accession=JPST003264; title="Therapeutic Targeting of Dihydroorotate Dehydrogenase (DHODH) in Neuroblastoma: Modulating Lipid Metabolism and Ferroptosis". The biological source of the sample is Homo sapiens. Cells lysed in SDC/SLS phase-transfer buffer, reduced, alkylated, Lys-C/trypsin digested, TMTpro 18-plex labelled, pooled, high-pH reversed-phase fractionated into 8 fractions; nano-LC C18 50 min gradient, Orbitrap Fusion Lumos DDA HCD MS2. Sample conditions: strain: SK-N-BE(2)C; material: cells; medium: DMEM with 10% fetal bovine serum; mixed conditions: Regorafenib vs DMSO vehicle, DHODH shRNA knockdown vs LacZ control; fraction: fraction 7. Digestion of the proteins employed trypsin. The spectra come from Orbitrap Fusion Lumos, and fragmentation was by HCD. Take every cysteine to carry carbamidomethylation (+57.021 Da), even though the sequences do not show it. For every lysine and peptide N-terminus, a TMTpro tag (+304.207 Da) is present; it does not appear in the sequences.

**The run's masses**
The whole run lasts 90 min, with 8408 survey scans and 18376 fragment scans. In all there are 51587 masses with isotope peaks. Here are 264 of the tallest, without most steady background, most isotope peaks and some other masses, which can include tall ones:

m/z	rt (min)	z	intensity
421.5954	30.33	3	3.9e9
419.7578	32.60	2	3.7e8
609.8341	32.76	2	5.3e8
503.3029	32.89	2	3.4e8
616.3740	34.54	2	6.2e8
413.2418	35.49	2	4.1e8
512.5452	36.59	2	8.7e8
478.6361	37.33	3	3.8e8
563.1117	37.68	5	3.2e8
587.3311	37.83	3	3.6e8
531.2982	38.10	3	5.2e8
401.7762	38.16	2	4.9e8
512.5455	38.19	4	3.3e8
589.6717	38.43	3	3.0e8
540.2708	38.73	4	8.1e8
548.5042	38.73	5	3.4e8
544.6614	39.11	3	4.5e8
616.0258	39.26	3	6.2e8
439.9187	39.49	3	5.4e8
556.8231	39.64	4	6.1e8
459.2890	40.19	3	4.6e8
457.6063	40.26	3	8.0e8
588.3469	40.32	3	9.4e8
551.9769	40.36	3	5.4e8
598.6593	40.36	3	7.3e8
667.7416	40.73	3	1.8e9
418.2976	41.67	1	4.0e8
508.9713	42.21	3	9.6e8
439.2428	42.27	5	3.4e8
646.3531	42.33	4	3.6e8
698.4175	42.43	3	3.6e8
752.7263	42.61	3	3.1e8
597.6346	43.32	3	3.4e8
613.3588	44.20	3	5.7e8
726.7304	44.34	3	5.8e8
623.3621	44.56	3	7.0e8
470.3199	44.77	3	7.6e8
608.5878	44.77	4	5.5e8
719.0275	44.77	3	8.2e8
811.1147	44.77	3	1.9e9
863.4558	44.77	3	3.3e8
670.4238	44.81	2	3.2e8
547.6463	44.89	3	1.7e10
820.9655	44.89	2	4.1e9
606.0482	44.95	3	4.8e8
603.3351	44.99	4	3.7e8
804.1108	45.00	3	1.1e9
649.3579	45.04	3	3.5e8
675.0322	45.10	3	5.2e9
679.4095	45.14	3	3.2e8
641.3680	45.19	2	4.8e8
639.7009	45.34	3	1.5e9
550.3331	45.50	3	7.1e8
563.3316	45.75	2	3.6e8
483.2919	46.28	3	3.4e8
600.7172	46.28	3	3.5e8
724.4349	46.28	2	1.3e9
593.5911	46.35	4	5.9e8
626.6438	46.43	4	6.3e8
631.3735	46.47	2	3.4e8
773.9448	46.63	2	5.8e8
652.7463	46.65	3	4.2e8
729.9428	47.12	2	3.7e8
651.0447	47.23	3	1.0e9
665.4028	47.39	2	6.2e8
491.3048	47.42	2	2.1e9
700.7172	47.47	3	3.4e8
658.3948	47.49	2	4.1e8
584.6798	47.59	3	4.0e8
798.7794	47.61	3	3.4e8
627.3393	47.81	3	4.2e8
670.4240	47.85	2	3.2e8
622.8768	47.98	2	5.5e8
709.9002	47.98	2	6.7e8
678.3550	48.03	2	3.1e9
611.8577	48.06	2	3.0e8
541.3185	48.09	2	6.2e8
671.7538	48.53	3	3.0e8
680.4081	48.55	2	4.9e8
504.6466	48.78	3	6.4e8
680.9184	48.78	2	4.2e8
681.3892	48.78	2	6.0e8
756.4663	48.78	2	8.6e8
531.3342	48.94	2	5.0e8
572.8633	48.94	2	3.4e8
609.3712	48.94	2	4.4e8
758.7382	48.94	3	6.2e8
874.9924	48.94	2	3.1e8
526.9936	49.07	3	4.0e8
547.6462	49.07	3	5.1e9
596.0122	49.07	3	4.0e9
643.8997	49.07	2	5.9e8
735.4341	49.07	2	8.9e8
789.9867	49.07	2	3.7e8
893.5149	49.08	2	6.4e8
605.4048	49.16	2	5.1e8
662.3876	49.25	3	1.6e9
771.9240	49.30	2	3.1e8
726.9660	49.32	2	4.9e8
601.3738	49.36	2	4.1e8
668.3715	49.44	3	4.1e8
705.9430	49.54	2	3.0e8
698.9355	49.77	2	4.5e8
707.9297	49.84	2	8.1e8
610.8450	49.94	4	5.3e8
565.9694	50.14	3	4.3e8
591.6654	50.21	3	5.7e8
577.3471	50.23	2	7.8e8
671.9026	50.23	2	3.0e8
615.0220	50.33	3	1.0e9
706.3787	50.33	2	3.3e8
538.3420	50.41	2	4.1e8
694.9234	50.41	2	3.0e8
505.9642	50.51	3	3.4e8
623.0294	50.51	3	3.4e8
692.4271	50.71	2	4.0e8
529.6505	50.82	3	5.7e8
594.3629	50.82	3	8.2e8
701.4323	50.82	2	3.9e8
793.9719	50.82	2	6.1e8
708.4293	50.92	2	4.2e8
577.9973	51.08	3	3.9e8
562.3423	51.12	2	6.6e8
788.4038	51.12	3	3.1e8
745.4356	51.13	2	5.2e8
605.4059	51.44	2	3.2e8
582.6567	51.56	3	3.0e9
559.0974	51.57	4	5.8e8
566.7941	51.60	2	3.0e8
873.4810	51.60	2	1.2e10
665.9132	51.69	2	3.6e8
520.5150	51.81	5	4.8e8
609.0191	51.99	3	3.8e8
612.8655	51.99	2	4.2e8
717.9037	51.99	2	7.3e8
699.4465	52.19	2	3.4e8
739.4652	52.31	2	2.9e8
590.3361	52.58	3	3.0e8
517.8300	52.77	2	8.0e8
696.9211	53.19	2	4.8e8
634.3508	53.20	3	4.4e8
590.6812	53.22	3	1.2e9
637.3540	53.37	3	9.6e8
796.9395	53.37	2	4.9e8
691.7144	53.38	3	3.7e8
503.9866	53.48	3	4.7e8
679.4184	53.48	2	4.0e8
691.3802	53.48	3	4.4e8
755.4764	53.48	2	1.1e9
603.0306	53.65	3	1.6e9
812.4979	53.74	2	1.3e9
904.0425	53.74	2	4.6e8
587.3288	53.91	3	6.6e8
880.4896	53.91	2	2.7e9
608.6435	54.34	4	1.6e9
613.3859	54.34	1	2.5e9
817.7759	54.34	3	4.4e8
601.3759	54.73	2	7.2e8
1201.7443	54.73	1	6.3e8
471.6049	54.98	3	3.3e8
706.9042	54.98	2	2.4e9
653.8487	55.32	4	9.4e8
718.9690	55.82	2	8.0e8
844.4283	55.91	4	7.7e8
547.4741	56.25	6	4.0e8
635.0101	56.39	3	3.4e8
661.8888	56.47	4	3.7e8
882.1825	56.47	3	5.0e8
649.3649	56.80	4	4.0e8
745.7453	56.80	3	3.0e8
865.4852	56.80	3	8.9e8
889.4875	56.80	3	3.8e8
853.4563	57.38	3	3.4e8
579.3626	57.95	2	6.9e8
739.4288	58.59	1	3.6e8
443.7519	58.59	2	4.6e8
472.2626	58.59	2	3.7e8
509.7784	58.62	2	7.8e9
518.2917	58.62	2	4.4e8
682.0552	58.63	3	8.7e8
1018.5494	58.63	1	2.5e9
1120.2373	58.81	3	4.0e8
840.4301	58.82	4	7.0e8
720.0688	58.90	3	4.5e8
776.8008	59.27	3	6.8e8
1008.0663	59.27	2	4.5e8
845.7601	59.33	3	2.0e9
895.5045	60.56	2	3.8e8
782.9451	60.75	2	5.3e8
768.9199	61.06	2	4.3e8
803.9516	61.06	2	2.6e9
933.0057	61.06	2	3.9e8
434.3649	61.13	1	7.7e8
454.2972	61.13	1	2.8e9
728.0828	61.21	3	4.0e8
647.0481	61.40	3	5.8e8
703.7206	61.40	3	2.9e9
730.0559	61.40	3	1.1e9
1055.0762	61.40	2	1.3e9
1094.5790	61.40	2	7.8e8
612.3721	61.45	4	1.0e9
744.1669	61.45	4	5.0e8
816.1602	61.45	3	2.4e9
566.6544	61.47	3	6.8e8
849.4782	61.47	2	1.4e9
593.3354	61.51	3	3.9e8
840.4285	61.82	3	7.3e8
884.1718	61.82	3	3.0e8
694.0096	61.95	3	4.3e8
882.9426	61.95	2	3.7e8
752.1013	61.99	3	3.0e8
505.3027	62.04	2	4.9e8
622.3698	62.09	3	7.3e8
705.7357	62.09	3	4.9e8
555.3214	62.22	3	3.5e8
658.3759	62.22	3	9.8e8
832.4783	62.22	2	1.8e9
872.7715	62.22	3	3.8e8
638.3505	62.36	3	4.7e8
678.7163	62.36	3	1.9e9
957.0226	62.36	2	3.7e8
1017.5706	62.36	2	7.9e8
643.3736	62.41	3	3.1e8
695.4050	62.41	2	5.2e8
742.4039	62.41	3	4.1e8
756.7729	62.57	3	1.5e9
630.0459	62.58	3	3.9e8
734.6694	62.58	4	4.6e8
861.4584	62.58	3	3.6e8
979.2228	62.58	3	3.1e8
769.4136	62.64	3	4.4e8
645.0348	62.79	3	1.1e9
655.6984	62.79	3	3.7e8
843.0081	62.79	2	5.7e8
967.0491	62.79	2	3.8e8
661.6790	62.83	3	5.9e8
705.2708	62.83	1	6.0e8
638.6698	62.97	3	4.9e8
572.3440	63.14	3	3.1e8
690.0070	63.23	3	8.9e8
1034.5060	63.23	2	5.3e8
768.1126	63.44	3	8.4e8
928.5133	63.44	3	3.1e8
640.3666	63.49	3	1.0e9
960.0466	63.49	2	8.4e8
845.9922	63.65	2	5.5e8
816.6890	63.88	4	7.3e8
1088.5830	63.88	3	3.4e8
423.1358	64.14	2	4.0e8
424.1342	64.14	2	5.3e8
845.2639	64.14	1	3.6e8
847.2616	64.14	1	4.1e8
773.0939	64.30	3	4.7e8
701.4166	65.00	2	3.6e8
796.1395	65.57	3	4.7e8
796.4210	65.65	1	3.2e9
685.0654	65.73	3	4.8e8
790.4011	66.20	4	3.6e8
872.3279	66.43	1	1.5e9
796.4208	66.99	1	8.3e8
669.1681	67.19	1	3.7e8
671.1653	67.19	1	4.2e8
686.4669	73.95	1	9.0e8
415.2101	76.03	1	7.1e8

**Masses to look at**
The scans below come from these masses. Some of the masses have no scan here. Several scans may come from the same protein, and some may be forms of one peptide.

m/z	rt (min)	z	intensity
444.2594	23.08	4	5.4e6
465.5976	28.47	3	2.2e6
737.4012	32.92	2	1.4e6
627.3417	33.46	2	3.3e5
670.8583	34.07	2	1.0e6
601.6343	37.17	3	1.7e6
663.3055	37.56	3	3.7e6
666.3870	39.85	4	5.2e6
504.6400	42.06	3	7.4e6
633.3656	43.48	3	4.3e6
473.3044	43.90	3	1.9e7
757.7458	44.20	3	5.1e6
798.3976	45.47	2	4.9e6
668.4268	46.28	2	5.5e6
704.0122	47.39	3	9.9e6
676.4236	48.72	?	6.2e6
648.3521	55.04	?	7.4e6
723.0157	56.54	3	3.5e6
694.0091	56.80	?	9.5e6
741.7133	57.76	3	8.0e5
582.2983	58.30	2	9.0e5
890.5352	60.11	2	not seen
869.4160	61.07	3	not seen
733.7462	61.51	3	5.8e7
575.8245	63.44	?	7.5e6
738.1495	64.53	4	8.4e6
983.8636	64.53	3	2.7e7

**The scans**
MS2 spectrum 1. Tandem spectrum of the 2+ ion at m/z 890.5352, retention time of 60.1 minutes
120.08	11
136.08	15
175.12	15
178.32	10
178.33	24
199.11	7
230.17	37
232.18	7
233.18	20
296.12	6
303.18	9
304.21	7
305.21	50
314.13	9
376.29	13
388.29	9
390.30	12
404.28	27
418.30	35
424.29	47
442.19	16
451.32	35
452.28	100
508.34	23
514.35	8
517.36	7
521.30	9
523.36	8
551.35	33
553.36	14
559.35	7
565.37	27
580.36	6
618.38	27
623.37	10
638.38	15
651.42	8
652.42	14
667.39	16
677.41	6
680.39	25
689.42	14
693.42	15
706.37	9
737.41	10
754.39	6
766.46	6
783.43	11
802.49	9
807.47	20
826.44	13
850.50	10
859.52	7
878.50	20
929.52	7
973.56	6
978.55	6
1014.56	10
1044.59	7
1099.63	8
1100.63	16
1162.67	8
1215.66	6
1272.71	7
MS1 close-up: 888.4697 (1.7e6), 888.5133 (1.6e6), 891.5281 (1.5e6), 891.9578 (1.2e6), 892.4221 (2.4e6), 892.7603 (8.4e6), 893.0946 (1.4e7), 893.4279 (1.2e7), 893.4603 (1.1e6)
Ions assigned: no ion series assigned
Call: no reliable match

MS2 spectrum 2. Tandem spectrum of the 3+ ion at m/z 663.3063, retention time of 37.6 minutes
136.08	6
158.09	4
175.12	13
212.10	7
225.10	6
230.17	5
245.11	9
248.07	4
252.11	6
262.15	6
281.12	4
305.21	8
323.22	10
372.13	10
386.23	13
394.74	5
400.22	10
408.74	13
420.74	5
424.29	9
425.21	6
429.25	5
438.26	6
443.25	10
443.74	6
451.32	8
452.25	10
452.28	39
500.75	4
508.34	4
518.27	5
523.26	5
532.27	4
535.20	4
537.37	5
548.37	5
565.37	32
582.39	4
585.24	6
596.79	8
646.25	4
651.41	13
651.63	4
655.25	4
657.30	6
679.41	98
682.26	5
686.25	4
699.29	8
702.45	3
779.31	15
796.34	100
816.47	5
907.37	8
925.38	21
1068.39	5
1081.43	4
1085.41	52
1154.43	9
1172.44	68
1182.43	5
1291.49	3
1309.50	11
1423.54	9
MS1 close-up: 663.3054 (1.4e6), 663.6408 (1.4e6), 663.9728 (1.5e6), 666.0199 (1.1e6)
Ions assigned:
796.34: y6
679.41: b3
1172.44: y9
1085.41: y8
452.28: b1
565.37: b2
925.38: y7
779.31: y6-NH3
408.74: b4^2
175.12: y1
651.41: a3
1309.50: y10
400.22: b4-NH3^2
443.25: b5-H2O^2
452.25: b5^2
372.13: int(PNC)
424.29: a1
1423.54: y11
1154.43: y9-H2O
305.21: whole tag
596.79: b7^2
907.37: y7-H2O
699.29: y5
212.10: int(PN)
252.11: int(NH)
136.08: imm Y
225.10: int(HS)
425.21: y3
262.15: y2
585.24: y4
657.30: precursor-H2O^3
443.74: b5-NH3^2
682.26: y5-NH3
1068.39: y8-NH3
537.37: a2
523.26: b6-H2O^2
816.47: b4
532.27: b6^2
655.25: y10^2
646.25: y10-H2O^2
535.20: int(PNCY)
248.07: int(SC)
158.09: y1-NH3
1291.49: y10-H2O
Call: FINHSCEPNCYSR
Reliability: 99%
Protein: Histone-lysine N-methyltransferase 2A (KMT2A, Q03164)

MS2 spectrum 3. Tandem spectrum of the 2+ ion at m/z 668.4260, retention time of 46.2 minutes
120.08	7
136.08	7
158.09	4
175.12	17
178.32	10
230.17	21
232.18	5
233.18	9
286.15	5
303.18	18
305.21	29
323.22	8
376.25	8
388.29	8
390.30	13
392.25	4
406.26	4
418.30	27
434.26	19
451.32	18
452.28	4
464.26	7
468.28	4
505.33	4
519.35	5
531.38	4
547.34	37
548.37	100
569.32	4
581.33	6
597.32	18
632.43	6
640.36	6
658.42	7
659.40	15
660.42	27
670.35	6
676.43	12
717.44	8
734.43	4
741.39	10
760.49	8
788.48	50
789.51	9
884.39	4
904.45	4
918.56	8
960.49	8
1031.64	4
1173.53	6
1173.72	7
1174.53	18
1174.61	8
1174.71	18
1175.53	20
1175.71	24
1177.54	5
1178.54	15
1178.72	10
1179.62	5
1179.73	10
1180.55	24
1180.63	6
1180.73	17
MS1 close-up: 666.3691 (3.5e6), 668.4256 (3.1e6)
Ions assigned:
548.37: y2
788.48: b5
547.34: b2
305.21: whole tag
660.42: b3
434.26: b1
451.32: y1
659.40: y4-NH3
676.43: y4
789.51: y5
717.44: b4
760.49: a5
658.42: y4-H2O
632.43: a3
519.35: a2
406.26: a1
Call: EILGAPK
Reliability: 95%
Protein: Transmembrane protein 100 (TMEM100, Q9NV29)
Likely interfering peptide: FMSAYEQR, charge 2, m/z 668.34; its peaks: y1 175.12, y2 303.18, b3 670.35, b4 741.39, y7 884.39, b5 904.45

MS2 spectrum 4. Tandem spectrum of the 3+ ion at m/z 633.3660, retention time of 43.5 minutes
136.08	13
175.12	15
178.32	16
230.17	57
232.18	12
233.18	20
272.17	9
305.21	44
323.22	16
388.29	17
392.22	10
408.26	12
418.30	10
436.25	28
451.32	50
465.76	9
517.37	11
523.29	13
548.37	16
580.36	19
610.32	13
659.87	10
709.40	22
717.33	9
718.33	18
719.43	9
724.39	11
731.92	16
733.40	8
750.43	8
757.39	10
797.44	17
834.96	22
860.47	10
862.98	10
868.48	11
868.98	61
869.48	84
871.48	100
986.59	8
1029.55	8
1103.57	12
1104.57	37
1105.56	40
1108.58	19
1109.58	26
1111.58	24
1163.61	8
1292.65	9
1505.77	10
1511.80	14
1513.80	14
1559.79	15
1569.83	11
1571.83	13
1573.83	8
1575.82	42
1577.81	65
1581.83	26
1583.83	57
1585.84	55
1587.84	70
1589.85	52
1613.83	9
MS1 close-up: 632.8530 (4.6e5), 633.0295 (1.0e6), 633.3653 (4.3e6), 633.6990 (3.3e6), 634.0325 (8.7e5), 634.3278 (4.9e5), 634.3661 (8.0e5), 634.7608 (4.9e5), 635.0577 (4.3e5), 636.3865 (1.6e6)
Ions assigned:
451.32: y1
305.21: whole tag
436.25: b1
709.40: y3
580.36: y2
731.92: y7^2
610.32: b3
523.29: b2
408.26: a1
724.39: b7^2
757.39: b4
659.87: b6^2
Call: MSSFKEEK
Reliability: 90%
Protein: Scaffold attachment factor B2 (SAFB2, Q14151)

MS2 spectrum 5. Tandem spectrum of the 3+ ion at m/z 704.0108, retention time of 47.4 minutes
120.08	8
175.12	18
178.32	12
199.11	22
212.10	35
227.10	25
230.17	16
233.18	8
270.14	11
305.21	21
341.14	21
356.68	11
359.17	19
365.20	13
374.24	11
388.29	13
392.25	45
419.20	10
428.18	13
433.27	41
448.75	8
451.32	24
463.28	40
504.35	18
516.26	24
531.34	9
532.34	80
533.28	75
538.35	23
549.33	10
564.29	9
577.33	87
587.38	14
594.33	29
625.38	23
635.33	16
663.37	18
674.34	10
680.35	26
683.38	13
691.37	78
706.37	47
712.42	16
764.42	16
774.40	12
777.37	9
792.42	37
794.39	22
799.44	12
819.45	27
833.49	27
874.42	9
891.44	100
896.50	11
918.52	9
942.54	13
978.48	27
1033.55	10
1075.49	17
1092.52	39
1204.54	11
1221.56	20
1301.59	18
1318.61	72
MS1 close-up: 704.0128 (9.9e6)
Ions assigned:
891.44: y7
577.33: b3
691.37: b4
533.28: y4
1318.61: y11
392.25: b1
463.28: b2
1092.52: y9
792.42: b5
212.10: int(PN)
978.48: y8
680.35: y5
227.10: int(PE)
516.26: y4-NH3
199.11: int(TP)
794.39: y6
305.21: whole tag
341.14: int(PEN)
1221.56: y10
359.17: int(PNF)
175.12: y1
1301.59: y11-NH3
663.37: a4
1075.49: y9-NH3
764.42: a5
428.18: int(PENS)
774.40: b5-H2O
1204.54: y10-NH3
549.33: a3
674.34: b4-NH3
419.20: y3-NH3
874.42: y7-NH3
777.37: y6-NH3
120.08: imm F
Call: SANNTPENSPNFPNFR
Reliability: 99%
Protein: Bromodomain adjacent to zinc finger domain protein 1A (BAZ1A, Q9NRL2)

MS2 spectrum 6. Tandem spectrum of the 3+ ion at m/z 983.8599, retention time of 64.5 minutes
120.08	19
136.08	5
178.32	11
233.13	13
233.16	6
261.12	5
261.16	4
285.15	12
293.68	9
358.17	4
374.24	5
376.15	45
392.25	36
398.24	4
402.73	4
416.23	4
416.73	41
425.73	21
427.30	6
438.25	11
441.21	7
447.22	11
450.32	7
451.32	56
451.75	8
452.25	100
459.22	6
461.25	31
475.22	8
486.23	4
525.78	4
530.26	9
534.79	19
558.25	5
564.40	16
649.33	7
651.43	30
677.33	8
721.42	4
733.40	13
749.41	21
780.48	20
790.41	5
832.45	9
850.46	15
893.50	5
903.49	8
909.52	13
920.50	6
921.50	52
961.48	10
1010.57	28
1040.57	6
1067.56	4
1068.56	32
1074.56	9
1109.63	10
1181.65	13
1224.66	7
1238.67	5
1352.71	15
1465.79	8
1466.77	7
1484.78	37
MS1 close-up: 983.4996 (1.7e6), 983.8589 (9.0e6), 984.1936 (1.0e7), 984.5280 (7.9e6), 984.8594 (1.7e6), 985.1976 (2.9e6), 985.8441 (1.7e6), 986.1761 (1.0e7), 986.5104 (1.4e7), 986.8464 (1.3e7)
Ions assigned:
451.32: y1
921.50: b6
376.15: int(PYD)
1484.78: y10
392.25: b1
1068.56: b7
651.43: y3
1010.57: y6
749.41: b4
780.48: y4
120.08: imm F
564.40: y2
1352.71: b10
850.46: b5
233.13: int(PY-CO)
1181.65: b8
909.52: y5
285.15: int(LGN)
1109.63: y7
832.45: b5-H2O
530.26: int(PPYTA)
475.22: int(PYDV)
903.49: b6-H2O
1465.79: b11
677.33: int(PPYTAF)
1224.66: y8
1466.77: y10-H2O
459.22: int(PPYT)
1040.57: a7
233.16: int(FL-CO)
261.12: int(PY)
1238.67: b9
136.08: imm Y
893.50: a6
358.17: int(PPY)
261.16: int(FL)
721.42: a4
398.24: int(LGNL)
Call: SPPYTAFLGNLPYDVTEESIK
Reliability: 99%
Protein: Eukaryotic translation initiation factor 4B (EIF4B, P23588)

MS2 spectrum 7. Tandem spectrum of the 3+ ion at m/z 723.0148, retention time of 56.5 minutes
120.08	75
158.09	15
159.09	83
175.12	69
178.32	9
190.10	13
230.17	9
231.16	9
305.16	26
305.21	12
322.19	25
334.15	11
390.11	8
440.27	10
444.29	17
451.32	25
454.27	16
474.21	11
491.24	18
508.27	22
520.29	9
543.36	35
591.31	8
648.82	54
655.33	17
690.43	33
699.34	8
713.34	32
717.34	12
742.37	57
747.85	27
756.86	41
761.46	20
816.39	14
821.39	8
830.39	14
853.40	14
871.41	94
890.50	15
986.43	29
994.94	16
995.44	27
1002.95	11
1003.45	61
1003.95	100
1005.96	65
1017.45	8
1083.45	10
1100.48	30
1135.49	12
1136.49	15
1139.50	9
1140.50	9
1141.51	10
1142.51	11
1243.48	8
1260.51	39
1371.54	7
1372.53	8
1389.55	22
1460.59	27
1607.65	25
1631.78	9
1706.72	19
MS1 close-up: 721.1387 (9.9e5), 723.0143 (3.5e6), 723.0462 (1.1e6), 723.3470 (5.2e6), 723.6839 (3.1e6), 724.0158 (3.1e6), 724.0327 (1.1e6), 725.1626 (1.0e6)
Ions assigned:
871.41: y6
159.09: imm W
120.08: imm F
175.12: y1
742.37: y5
648.82: b8^2
756.86: b10^2
1260.51: y9
543.36: b2-NH3
690.43: b3-NH3
713.34: b9^2
1100.48: y8
986.43: y7
747.85: b10-H2O^2
1460.59: y11
305.16: y2-NH3
1607.65: y12
322.19: y2
1389.55: y10
508.27: y3
761.46: b4-NH3
1706.72: y13
491.24: y3-NH3
655.33: y4
454.27: b5^2
890.50: b5-NH3
158.09: y1-NH3
853.40: y6-H2O
830.39: b11^2
305.21: whole tag
717.34: precursor-NH3^3
334.15: int(FW)
1083.45: y8-NH3
231.16: b1^2
821.39: b11-H2O^2
1243.48: y9-NH3
591.31: b7^2
390.11: int(CND)
1372.53: y10-NH3
1371.54: y10-H2O
Call: RVFAECNDESFWFR
Reliability: 99%
Protein: OCIA domain-containing protein 1 (OCIAD1, Q9NX40)

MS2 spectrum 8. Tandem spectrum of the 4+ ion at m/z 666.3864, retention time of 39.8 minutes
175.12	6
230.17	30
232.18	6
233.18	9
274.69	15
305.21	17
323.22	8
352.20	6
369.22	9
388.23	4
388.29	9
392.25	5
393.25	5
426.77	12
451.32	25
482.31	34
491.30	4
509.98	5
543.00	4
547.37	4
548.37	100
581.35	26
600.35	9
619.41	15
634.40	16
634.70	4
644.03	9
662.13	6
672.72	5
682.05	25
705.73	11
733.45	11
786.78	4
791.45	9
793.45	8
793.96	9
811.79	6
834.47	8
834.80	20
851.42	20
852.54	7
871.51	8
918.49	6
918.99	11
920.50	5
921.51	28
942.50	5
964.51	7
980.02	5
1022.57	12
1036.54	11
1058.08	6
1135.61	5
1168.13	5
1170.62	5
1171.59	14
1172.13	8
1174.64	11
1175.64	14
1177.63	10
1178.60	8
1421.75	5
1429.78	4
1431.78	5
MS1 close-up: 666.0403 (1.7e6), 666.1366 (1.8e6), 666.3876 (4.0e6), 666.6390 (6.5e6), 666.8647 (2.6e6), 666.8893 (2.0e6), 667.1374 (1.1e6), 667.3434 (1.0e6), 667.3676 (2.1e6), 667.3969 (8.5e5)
Ions assigned:
548.37: y2
921.51: y6
581.35: b7^3
682.05: b10^3
451.32: y1
305.21: whole tag
619.41: y3
274.69: y2^2
1022.57: b10^2
426.77: b2^2
705.73: b11^3
733.45: y4
1036.54: y7
644.03: b9^3
600.35: b8^3
871.51: b7^2
852.54: b2
1058.08: b11^2
662.13: precursor-NH3^4
1135.61: y8
509.98: b5^3
491.30: b3^2
543.00: b6^3
Call: KDENKVDGMNAPK
Reliability: 99%
Protein: Eukaryotic translation initiation factor 4B (EIF4B, P23588)

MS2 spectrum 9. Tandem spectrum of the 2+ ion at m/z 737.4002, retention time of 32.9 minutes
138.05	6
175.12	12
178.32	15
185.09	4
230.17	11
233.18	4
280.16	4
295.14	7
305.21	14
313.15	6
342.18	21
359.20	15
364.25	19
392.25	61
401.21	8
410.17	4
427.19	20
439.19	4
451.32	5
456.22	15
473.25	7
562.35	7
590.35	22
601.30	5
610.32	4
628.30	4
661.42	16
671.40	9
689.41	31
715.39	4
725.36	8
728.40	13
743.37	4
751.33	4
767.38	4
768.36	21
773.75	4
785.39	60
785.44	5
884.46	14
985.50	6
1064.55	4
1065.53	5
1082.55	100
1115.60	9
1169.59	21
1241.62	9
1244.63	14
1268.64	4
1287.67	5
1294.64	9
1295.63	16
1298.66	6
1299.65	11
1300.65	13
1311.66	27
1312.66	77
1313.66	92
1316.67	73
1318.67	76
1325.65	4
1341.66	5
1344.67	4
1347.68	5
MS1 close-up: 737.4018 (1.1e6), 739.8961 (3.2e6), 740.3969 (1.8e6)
Ions assigned:
1082.55: y10
392.25: b1
785.39: y7
689.41: b4
590.35: b3
342.18: y3-NH3
768.36: y7-NH3
427.19: int(PSQN)
364.25: a1
661.42: a4
456.22: y4-NH3
359.20: y3
884.46: y8
305.21: whole tag
728.40: precursor-H2O^2
175.12: y1
1115.60: b8
671.40: b4-H2O
473.25: y4
295.14: int(PSQ-H2O)
562.35: a3
313.15: int(PSQ)
985.50: y9
1065.53: y10-NH3
601.30: y5
185.09: int(PS)
1064.55: y10-H2O
610.32: int(PTVPSQ)
767.38: y7-H2O
Call: SPTVPSQNPSR
Reliability: 99%
Protein: Histone-lysine N-methyltransferase 2A (KMT2A, Q03164)

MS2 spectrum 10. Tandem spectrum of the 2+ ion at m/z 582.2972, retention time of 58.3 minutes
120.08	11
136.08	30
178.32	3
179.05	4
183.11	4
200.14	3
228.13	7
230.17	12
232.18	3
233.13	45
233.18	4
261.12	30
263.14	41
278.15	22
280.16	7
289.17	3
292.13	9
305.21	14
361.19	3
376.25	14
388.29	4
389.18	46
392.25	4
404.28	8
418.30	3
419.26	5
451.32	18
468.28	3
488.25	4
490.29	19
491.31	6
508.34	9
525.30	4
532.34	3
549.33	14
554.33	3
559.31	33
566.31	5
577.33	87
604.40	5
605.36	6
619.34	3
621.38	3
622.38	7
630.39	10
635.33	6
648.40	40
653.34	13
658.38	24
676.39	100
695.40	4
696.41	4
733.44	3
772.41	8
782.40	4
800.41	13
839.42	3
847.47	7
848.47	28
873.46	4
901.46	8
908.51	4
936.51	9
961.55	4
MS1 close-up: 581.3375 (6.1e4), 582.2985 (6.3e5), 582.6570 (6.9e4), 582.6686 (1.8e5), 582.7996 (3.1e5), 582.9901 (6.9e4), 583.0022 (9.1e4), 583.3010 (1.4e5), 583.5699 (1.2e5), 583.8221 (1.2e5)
Ions assigned:
263.14: y2
305.21: whole tag
653.34: b4
800.41: b5
120.08: imm F
772.41: a5
901.46: b6
635.33: b4-H2O
566.31: b3
782.40: b5-H2O
392.25: b1
873.46: a6
Call: SSSSFTPF
Reliability: 60%
Protein: Isoform 6 of Mitogen-activated protein kinase kinase kinase kinase 4 (MAP4K4, O95819-6) (or a close relative), if the peptide is right

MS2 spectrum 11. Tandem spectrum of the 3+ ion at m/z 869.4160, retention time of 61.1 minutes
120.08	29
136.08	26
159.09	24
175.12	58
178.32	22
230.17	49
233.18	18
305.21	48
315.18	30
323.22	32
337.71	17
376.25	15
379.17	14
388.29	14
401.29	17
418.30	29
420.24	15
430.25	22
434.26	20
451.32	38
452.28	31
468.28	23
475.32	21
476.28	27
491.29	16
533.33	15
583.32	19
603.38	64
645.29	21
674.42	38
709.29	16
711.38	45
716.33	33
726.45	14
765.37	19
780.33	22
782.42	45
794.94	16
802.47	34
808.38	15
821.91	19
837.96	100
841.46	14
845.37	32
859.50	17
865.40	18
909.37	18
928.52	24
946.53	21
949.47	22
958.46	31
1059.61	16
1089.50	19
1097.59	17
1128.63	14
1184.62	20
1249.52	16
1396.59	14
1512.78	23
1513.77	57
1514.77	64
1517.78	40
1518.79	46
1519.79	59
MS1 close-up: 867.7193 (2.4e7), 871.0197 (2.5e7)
Ions assigned:
603.38: b3
175.12: y1
305.21: whole tag
674.42: b4
802.47: b5
716.33: y7-CH4SO
845.37: y8-CH4SO
958.46: y9-CH4SO
315.18: y3-CH4SO
120.08: imm F
418.30: b1
928.52: b7-H2O
780.33: y7
946.53: b7
645.29: y6-CH4SO
475.32: b2
1089.50: y10-CH4SO
909.37: y8
859.50: b6
1059.61: b8
1249.52: y11-CH4SO
709.29: y6
1396.59: y12-CH4SO
379.17: y3
1128.63: b9-H2O
Call: LGQAQGSLSFCMLEASQDM[+15.9949]GR
Reliability: 99%
Protein: Endoglin (ENG, P17813)

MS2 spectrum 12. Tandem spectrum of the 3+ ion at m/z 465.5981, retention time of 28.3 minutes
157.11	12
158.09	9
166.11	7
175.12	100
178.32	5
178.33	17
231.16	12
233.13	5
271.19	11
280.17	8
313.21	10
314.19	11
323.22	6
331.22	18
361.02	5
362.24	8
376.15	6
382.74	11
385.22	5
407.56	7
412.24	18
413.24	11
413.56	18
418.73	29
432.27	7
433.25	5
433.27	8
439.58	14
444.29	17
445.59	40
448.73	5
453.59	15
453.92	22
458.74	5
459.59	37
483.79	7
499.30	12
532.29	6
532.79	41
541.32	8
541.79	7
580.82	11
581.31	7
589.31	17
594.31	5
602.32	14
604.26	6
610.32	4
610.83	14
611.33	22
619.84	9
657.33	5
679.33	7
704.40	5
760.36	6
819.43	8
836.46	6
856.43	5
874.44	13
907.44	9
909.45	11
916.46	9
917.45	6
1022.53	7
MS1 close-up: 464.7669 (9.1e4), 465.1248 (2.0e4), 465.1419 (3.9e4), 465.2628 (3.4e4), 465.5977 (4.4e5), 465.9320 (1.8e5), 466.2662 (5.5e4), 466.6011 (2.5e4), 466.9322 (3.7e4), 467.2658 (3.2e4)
Ions assigned:
175.12: y1
532.79: b6^2
459.59: precursor-H2O^3
418.73: b4^2
331.22: y2
602.32: b7-NH3^2
231.16: b1^2
157.11: y1-H2O
314.19: y2-NH3
313.21: y2-H2O
916.46: y7-H2O
158.09: y1-NH3
280.17: y4^2
541.32: y4-H2O
819.43: b4-NH3
166.11: y2^2
917.45: y7-NH3
376.15: int(PYD)
760.36: int(PYDLDR)
836.46: b4
604.26: int(PYDLD)
458.74: y7-H2O^2
385.22: int(LDR)
657.33: y5-NH3
704.40: b3-NH3
Call: RPYDLDRR
Reliability: 90%
Protein: Scaffold attachment factor B2 (SAFB2, Q14151) (or a close relative)

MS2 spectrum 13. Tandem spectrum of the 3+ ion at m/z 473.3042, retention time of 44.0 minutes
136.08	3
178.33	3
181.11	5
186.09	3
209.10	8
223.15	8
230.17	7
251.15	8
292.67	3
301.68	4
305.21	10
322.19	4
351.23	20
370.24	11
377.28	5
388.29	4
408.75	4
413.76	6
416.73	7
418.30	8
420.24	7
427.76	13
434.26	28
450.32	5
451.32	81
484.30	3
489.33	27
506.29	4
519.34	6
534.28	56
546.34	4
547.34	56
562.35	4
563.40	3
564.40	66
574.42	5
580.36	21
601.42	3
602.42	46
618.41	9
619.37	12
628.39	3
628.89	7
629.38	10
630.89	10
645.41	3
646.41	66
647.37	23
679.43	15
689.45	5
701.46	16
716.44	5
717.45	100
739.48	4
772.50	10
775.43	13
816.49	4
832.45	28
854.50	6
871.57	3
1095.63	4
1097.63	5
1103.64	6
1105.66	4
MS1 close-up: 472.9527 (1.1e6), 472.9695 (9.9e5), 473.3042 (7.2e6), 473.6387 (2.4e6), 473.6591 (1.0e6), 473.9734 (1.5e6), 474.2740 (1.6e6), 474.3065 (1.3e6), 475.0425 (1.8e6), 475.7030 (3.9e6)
Ions assigned:
717.45: b4
451.32: y1
646.41: b3
564.40: y2
547.34: b2
434.26: b1
351.23: y3^2
701.46: y3
427.76: b5^2
305.21: whole tag
772.50: y4
618.41: a3
209.10: int(AH)
251.15: int(HL)
223.15: int(HL-CO)
519.34: a2
854.50: b5
689.45: a4
181.11: int(AH-CO)
322.19: int(AHL)
484.30: b6^2
871.57: y5
Call: ELVAHLK
Reliability: 99%
Protein: Endoglin (ENG, P17813)

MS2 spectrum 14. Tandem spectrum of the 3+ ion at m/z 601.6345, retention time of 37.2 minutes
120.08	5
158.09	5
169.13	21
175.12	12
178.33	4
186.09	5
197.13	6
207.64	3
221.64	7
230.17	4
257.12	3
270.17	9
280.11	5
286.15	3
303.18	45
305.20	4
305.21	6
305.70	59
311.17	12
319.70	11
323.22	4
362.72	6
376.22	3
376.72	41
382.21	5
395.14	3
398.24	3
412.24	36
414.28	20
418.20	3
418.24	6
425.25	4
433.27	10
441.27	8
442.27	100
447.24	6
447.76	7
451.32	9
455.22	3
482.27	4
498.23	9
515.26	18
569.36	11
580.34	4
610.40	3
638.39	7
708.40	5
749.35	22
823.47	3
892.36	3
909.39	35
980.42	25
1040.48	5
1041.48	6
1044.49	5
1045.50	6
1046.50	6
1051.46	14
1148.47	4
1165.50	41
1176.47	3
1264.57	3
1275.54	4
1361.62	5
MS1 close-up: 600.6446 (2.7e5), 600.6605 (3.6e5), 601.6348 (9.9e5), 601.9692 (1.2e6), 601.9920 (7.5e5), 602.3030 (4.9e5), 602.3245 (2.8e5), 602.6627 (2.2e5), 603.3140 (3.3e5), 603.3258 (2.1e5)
Ions assigned:
442.27: b1
303.18: y3
376.72: b4^2
1165.50: y11
412.24: b5^2
909.39: y8
980.42: y9
749.35: y7
169.13: int(PV-CO)
414.28: a1
515.26: y5
1051.46: y10
175.12: y1
311.17: int(PVN)
319.70: b3^2
498.23: y5-NH3
270.17: b2^2
447.76: b6^2
221.64: b1^2
638.39: b3
305.21: whole tag
197.13: int(PV)
120.08: imm F
186.09: int(NA)
382.21: int(PVNA)
1361.62: y13
158.09: y1-NH3
1148.47: y11-NH3
1264.57: y12
395.14: int(CFS)
892.36: y8-NH3
286.15: y3-NH3
610.40: a3
257.12: int(NAA)
418.20: y4
823.47: b5
Call: HPVNAACFSPDGAR
Reliability: 99%
Protein: DNA damage-binding protein 2 (DDB2, Q92466)

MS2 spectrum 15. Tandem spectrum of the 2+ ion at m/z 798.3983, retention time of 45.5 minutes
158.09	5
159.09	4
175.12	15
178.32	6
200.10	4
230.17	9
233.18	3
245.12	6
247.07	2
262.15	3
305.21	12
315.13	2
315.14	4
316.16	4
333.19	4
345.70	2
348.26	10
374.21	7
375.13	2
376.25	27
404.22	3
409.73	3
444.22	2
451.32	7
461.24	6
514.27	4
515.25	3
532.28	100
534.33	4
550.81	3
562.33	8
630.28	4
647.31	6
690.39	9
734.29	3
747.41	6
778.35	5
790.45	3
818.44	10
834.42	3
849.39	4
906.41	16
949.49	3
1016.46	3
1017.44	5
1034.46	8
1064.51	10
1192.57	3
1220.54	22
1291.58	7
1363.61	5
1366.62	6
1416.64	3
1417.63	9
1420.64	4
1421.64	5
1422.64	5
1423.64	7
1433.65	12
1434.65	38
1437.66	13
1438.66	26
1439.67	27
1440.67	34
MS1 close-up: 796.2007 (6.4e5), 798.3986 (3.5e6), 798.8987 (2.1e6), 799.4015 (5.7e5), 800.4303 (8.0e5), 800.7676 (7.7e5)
Ions assigned:
532.28: y6
376.25: b1
1220.54: y12
906.41: y10
175.12: y1
305.21: whole tag
818.44: b5
348.26: a1
1064.51: b7
690.39: b3
562.33: b2
1034.46: y11
647.31: y7
245.12: y2-NH3
747.41: b4
461.24: y5
1017.44: y11-NH3
158.09: y1-NH3
778.35: y8
849.39: y9
315.14: int(WQ)
514.27: y6-H2O
534.33: a2
159.09: imm W
316.16: y3-NH3
630.28: y7-NH3
333.19: y3
200.10: int(AGA)
262.15: y2
949.49: b6
1192.57: b9
515.25: y6-NH3
790.45: a5
1016.46: y11-H2O
404.22: y4
444.22: y5-NH3
375.13: int(GAMD)
315.13: int(DAGA)
247.07: int(MD)
Call: AWQGAMDAGAASR
Reliability: 99%
Protein: Scaffold attachment factor B2 (SAFB2, Q14151)

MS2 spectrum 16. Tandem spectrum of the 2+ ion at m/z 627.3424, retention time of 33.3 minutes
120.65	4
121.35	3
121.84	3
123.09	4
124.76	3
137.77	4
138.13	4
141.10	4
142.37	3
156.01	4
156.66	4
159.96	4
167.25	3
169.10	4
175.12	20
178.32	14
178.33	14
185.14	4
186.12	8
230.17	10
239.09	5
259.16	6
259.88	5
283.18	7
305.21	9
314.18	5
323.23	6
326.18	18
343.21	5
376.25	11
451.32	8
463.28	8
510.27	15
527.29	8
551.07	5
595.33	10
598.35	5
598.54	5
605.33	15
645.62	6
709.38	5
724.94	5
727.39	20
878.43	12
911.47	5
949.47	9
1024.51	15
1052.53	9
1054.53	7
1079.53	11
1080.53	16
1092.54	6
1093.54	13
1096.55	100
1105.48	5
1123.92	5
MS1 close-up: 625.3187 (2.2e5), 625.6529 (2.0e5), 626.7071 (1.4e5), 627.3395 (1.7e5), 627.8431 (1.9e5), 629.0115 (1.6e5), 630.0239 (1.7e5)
Ions assigned:
175.12: y1
727.39: b4
326.18: y3-NH3
510.27: y5-NH3
878.43: y8
376.25: b1
305.21: whole tag
527.29: y5
463.28: b2
709.38: b4-H2O
343.21: y3
598.35: a3
911.47: b6
Call: ASYTPSPAR
Reliability: 95%
Protein: Splicing factor ESS-2 homolog (ESS2, Q96DF8)

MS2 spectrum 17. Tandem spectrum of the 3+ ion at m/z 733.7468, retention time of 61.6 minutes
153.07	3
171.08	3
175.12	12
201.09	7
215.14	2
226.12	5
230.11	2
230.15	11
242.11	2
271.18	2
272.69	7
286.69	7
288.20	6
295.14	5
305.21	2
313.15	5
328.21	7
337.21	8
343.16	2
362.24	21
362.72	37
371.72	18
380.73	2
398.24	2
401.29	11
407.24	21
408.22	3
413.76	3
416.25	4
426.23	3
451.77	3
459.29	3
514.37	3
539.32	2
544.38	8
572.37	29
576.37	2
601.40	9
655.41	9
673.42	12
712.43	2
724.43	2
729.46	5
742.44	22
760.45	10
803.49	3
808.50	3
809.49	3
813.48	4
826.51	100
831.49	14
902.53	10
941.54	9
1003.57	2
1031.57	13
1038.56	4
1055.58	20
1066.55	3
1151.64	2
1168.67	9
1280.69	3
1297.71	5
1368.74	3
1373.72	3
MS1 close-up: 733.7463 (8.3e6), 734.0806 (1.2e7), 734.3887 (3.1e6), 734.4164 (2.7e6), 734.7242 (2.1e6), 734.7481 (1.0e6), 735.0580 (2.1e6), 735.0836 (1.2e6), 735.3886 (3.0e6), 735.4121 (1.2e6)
Ions assigned:
826.51: y7
572.37: b3
742.44: b5-H2O
362.24: b1
1055.58: y9
831.49: b6
1031.57: b8
175.12: y1
673.42: b4
401.29: y3
760.45: b5
902.53: b7
1168.67: y10
655.41: b4-H2O
601.40: y5
941.54: y8
544.38: a3
201.09: int(AE)
288.20: y2
226.12: int(PQ)
1297.71: y11
295.14: int(PQS-H2O)
313.15: int(PQS)
729.46: y6
813.48: b6-H2O
1038.56: y9-NH3
809.49: y7-NH3
1368.74: y12
514.37: y4
413.76: y7^2
459.29: b2
1373.72: b11
808.50: y7-H2O
426.23: int(PQSI)
1280.69: y11-NH3
803.49: a6
1151.64: y10-NH3
343.16: int(LND)
230.11: int(SAA)
1003.57: a8
271.18: y2-NH3
539.32: int(PQSIL)
712.43: y6-NH3
215.14: int(IT)
305.21: whole tag
Call: GPITSAAELNDPQSILLR
Reliability: 99%
Protein: Endoglin (ENG, P17813)

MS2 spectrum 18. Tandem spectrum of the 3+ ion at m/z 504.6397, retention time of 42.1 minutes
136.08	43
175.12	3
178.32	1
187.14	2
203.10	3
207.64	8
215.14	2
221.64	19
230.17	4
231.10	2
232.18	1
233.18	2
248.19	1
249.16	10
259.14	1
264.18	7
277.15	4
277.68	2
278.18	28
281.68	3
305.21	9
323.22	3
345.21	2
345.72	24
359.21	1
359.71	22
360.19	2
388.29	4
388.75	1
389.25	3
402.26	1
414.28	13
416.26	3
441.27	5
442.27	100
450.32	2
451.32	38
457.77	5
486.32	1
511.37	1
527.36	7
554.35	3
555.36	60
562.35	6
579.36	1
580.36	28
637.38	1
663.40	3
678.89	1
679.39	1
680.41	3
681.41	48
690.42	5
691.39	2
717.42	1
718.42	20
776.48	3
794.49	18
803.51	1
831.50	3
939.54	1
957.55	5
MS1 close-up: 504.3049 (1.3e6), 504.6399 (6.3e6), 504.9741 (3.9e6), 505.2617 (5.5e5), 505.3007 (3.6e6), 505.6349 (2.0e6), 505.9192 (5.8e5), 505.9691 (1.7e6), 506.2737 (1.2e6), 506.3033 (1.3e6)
Ions assigned:
442.27: b1
555.36: b2
681.41: y3
136.08: imm Y
451.32: y1
278.18: b2^2
580.36: y2
359.71: b3^2
718.42: b3
221.64: b1^2
794.49: y4
414.28: a1
249.16: int(LY-CO)
305.21: whole tag
527.36: a2
562.35: y2-H2O
690.42: a3
457.77: b5-H2O^2
957.55: y5
277.15: int(LY)
203.10: int(TE-CO)
663.40: y3-H2O
776.48: y4-H2O
416.26: b4^2
831.50: b4
281.68: y2-H2O^2
215.14: int(LT)
187.14: int(LT-CO)
231.10: int(TE)
388.75: y4-H2O^2
803.51: a4
939.54: y5-H2O
Call: HLYLTEK
Reliability: 99%
Protein: E3 ubiquitin-protein ligase UBR4 (UBR4, Q5T4S7)

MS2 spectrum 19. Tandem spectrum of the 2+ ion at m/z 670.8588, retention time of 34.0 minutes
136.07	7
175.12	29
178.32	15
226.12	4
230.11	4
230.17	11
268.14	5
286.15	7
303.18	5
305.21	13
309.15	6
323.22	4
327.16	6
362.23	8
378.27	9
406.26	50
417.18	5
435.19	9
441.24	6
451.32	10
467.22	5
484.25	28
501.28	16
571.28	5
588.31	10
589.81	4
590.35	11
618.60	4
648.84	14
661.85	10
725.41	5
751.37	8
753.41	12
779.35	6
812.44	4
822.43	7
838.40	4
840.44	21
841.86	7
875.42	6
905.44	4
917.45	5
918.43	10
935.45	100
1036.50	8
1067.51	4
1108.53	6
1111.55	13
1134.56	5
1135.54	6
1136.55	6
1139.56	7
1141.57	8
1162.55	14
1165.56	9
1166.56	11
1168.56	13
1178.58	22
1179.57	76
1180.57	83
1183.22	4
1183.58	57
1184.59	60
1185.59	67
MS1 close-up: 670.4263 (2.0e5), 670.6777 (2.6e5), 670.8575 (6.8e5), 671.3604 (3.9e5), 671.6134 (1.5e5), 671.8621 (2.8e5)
Ions assigned:
935.45: y8
406.26: b1
175.12: y1
484.25: y4-NH3
840.44: b5
501.28: y4
305.21: whole tag
753.41: b4
590.35: b3
918.43: y8-NH3
588.31: y5
661.85: precursor-H2O^2
378.27: a1
435.19: int(PSYS)
751.37: y6
822.43: b5-H2O
136.07: imm Y
286.15: y2-NH3
327.16: int(PTQ)
309.15: int(PTQ-H2O)
571.28: y5-NH3
725.41: a4
917.45: y8-H2O
303.18: y2
838.40: y7
812.44: a5
Call: TPSYSPTQR
Reliability: 99%
Protein: Histone-lysine N-methyltransferase 2A (KMT2A, Q03164)

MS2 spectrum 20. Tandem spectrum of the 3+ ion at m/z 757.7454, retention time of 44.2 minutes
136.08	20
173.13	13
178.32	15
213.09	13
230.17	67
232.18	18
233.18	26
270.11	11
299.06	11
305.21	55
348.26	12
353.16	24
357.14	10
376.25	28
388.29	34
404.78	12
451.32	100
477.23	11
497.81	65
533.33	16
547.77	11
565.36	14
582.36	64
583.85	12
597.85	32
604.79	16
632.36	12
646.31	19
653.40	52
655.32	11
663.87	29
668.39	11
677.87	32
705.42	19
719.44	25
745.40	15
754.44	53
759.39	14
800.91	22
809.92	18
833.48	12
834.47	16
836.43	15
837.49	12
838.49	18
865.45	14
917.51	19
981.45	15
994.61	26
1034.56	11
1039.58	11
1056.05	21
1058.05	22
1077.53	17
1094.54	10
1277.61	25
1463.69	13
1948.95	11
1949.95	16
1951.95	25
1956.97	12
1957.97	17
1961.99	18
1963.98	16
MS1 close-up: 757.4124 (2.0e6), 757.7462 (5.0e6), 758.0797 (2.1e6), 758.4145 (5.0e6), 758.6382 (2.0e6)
Ions assigned:
451.32: y1
497.81: b4^2
582.36: y2
305.21: whole tag
754.44: y4
653.40: y3
677.87: b7^2
597.85: b6^2
376.25: b1
994.61: b4
1277.61: y8
800.91: b9-H2O^2
136.08: imm Y
917.51: y5
809.92: b9^2
1077.53: y6
533.33: b5^2
836.43: b10-H2O^2
759.39: b8^2
348.26: a1
404.78: b2^2
Call: AKADAECYTAMK
Reliability: 99%
Protein: Erlin-2 (ERLIN2, O94905)

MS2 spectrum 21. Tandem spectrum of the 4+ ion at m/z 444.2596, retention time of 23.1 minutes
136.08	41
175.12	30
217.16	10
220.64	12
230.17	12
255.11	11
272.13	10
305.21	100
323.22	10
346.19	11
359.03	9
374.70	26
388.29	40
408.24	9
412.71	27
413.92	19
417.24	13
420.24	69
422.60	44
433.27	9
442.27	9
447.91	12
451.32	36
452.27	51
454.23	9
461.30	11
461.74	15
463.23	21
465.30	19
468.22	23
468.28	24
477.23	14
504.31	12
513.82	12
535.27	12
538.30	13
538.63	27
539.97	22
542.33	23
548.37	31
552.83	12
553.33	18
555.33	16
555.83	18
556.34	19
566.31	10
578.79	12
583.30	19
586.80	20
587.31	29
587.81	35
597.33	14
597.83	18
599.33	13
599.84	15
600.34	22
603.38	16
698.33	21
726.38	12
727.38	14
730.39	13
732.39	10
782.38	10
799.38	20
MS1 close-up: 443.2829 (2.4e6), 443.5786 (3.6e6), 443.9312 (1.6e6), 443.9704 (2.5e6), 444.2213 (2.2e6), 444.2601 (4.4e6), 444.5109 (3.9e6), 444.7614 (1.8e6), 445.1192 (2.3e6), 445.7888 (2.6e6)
Ions assigned:
305.21: whole tag
420.24: b1
452.27: y9^3
451.32: y1
548.37: y2
374.70: b4^2
542.33: y7^2
465.30: y5^2
413.92: y8^3
730.39: b4-H2O
513.82: y6^2
535.27: b2
346.19: b3^2
408.24: int(RGPP)
Call: DDRGPPQRPK
Reliability: 99%
Protein: Eukaryotic translation initiation factor 4B (EIF4B, P23588)

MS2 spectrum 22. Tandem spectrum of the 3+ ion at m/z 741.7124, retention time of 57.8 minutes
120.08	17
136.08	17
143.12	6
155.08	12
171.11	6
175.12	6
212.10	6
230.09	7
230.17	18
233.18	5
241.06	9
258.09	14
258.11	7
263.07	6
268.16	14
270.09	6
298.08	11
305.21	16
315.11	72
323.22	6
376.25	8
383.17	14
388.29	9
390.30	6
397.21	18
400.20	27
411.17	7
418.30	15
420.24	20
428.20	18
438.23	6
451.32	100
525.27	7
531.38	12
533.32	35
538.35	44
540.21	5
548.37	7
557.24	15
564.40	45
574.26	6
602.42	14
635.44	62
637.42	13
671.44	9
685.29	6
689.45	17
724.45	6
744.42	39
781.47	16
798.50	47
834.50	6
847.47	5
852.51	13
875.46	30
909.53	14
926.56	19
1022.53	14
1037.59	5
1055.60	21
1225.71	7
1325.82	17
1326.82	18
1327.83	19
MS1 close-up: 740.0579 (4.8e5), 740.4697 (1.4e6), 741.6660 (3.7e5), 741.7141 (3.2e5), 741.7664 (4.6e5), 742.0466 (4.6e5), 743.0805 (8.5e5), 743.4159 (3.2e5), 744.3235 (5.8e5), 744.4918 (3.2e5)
Ions assigned:
451.32: y1
538.35: y2
744.42: b4
533.32: b2
875.46: b5
420.24: b1
120.08: imm F
305.21: whole tag
781.47: y5
1022.53: b6
637.42: y3
852.51: y6
834.50: y6-H2O
724.45: y4
847.47: a5
Call: DIPNMFM[+15.9949]DSAGSVSK
Reliability: 99%
Protein: Erlin-2 (ERLIN2, O94905)

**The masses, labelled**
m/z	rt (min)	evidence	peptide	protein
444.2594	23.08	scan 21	DDRGPPQRPK	EIF4B
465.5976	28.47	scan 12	RPYDLDRR	SAFB2 (or a close relative)
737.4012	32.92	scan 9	SPTVPSQNPSR	KMT2A
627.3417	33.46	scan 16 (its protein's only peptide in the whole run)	ASYTPSPAR	ESS2 (rests on one peptide)
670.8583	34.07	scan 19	TPSYSPTQR	KMT2A
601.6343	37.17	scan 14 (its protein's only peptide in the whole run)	HPVNAACFSPDGAR	DDB2 (rests on one peptide)
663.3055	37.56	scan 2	FINHSCEPNCYSR	KMT2A
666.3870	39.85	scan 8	KDENKVDGMNAPK	EIF4B
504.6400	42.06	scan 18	HLYLTEK	UBR4
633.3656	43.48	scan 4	MSSFKEEK	SAFB2
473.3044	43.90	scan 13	ELVAHLK	ENG
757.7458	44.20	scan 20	AKADAECYTAMK	ERLIN2
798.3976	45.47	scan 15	AWQGAMDAGAASR	SAFB2
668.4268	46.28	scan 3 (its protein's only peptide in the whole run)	EILGAPK	TMEM100 (rests on one peptide)
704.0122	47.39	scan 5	SANNTPENSPNFPNFR	BAZ1A
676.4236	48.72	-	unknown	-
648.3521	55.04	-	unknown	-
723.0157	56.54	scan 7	RVFAECNDESFWFR	OCIAD1
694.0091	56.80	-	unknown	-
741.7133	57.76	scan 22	DIPNMFM[+15.9949]DSAGSVSK	ERLIN2
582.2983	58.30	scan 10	SSSSFTPF (uncertain)	MAP4K4 (or a close relative), if the peptide is right
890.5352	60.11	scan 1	unknown	-
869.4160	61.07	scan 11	LGQAQGSLSFCMLEASQDM[+15.9949]GR	ENG
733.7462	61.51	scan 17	GPITSAAELNDPQSILLR	ENG
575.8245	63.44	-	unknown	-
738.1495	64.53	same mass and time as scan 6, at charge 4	SPPYTAFLGNLPYDVTEESIK	EIF4B
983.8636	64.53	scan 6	SPPYTAFLGNLPYDVTEESIK	EIF4B

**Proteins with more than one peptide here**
- Scans 2, 9 and 19: 3 peptides of Histone-lysine N-methyltransferase 2A (KMT2A, Q03164). These scans cover residues 2147-2155, 2938-2948 and 3904-3916 of its 3969 residues.
- Scans 4, 12 and 15: 3 peptides of Scaffold attachment factor B2 (SAFB2, Q14151). These scans cover residues 381-388, 730-737 and 861-873 of its 953 residues. 1 of the peptides could also come from a close relative.
- Scans 6, 8 and 21: 3 peptides of Eukaryotic translation initiation factor 4B (EIF4B, P23588). These scans cover residues 93-113, 324-333 and 525-537 of its 611 residues.
- Scans 11, 13 and 17: 3 peptides of Endoglin (ENG, P17813). These scans cover residues 154-192 and 375-381 of its 658 residues.
- Scans 20 and 22: 2 peptides of Erlin-2 (ERLIN2, O94905). These scans cover residues 256-267 and 300-314 of its 339 residues.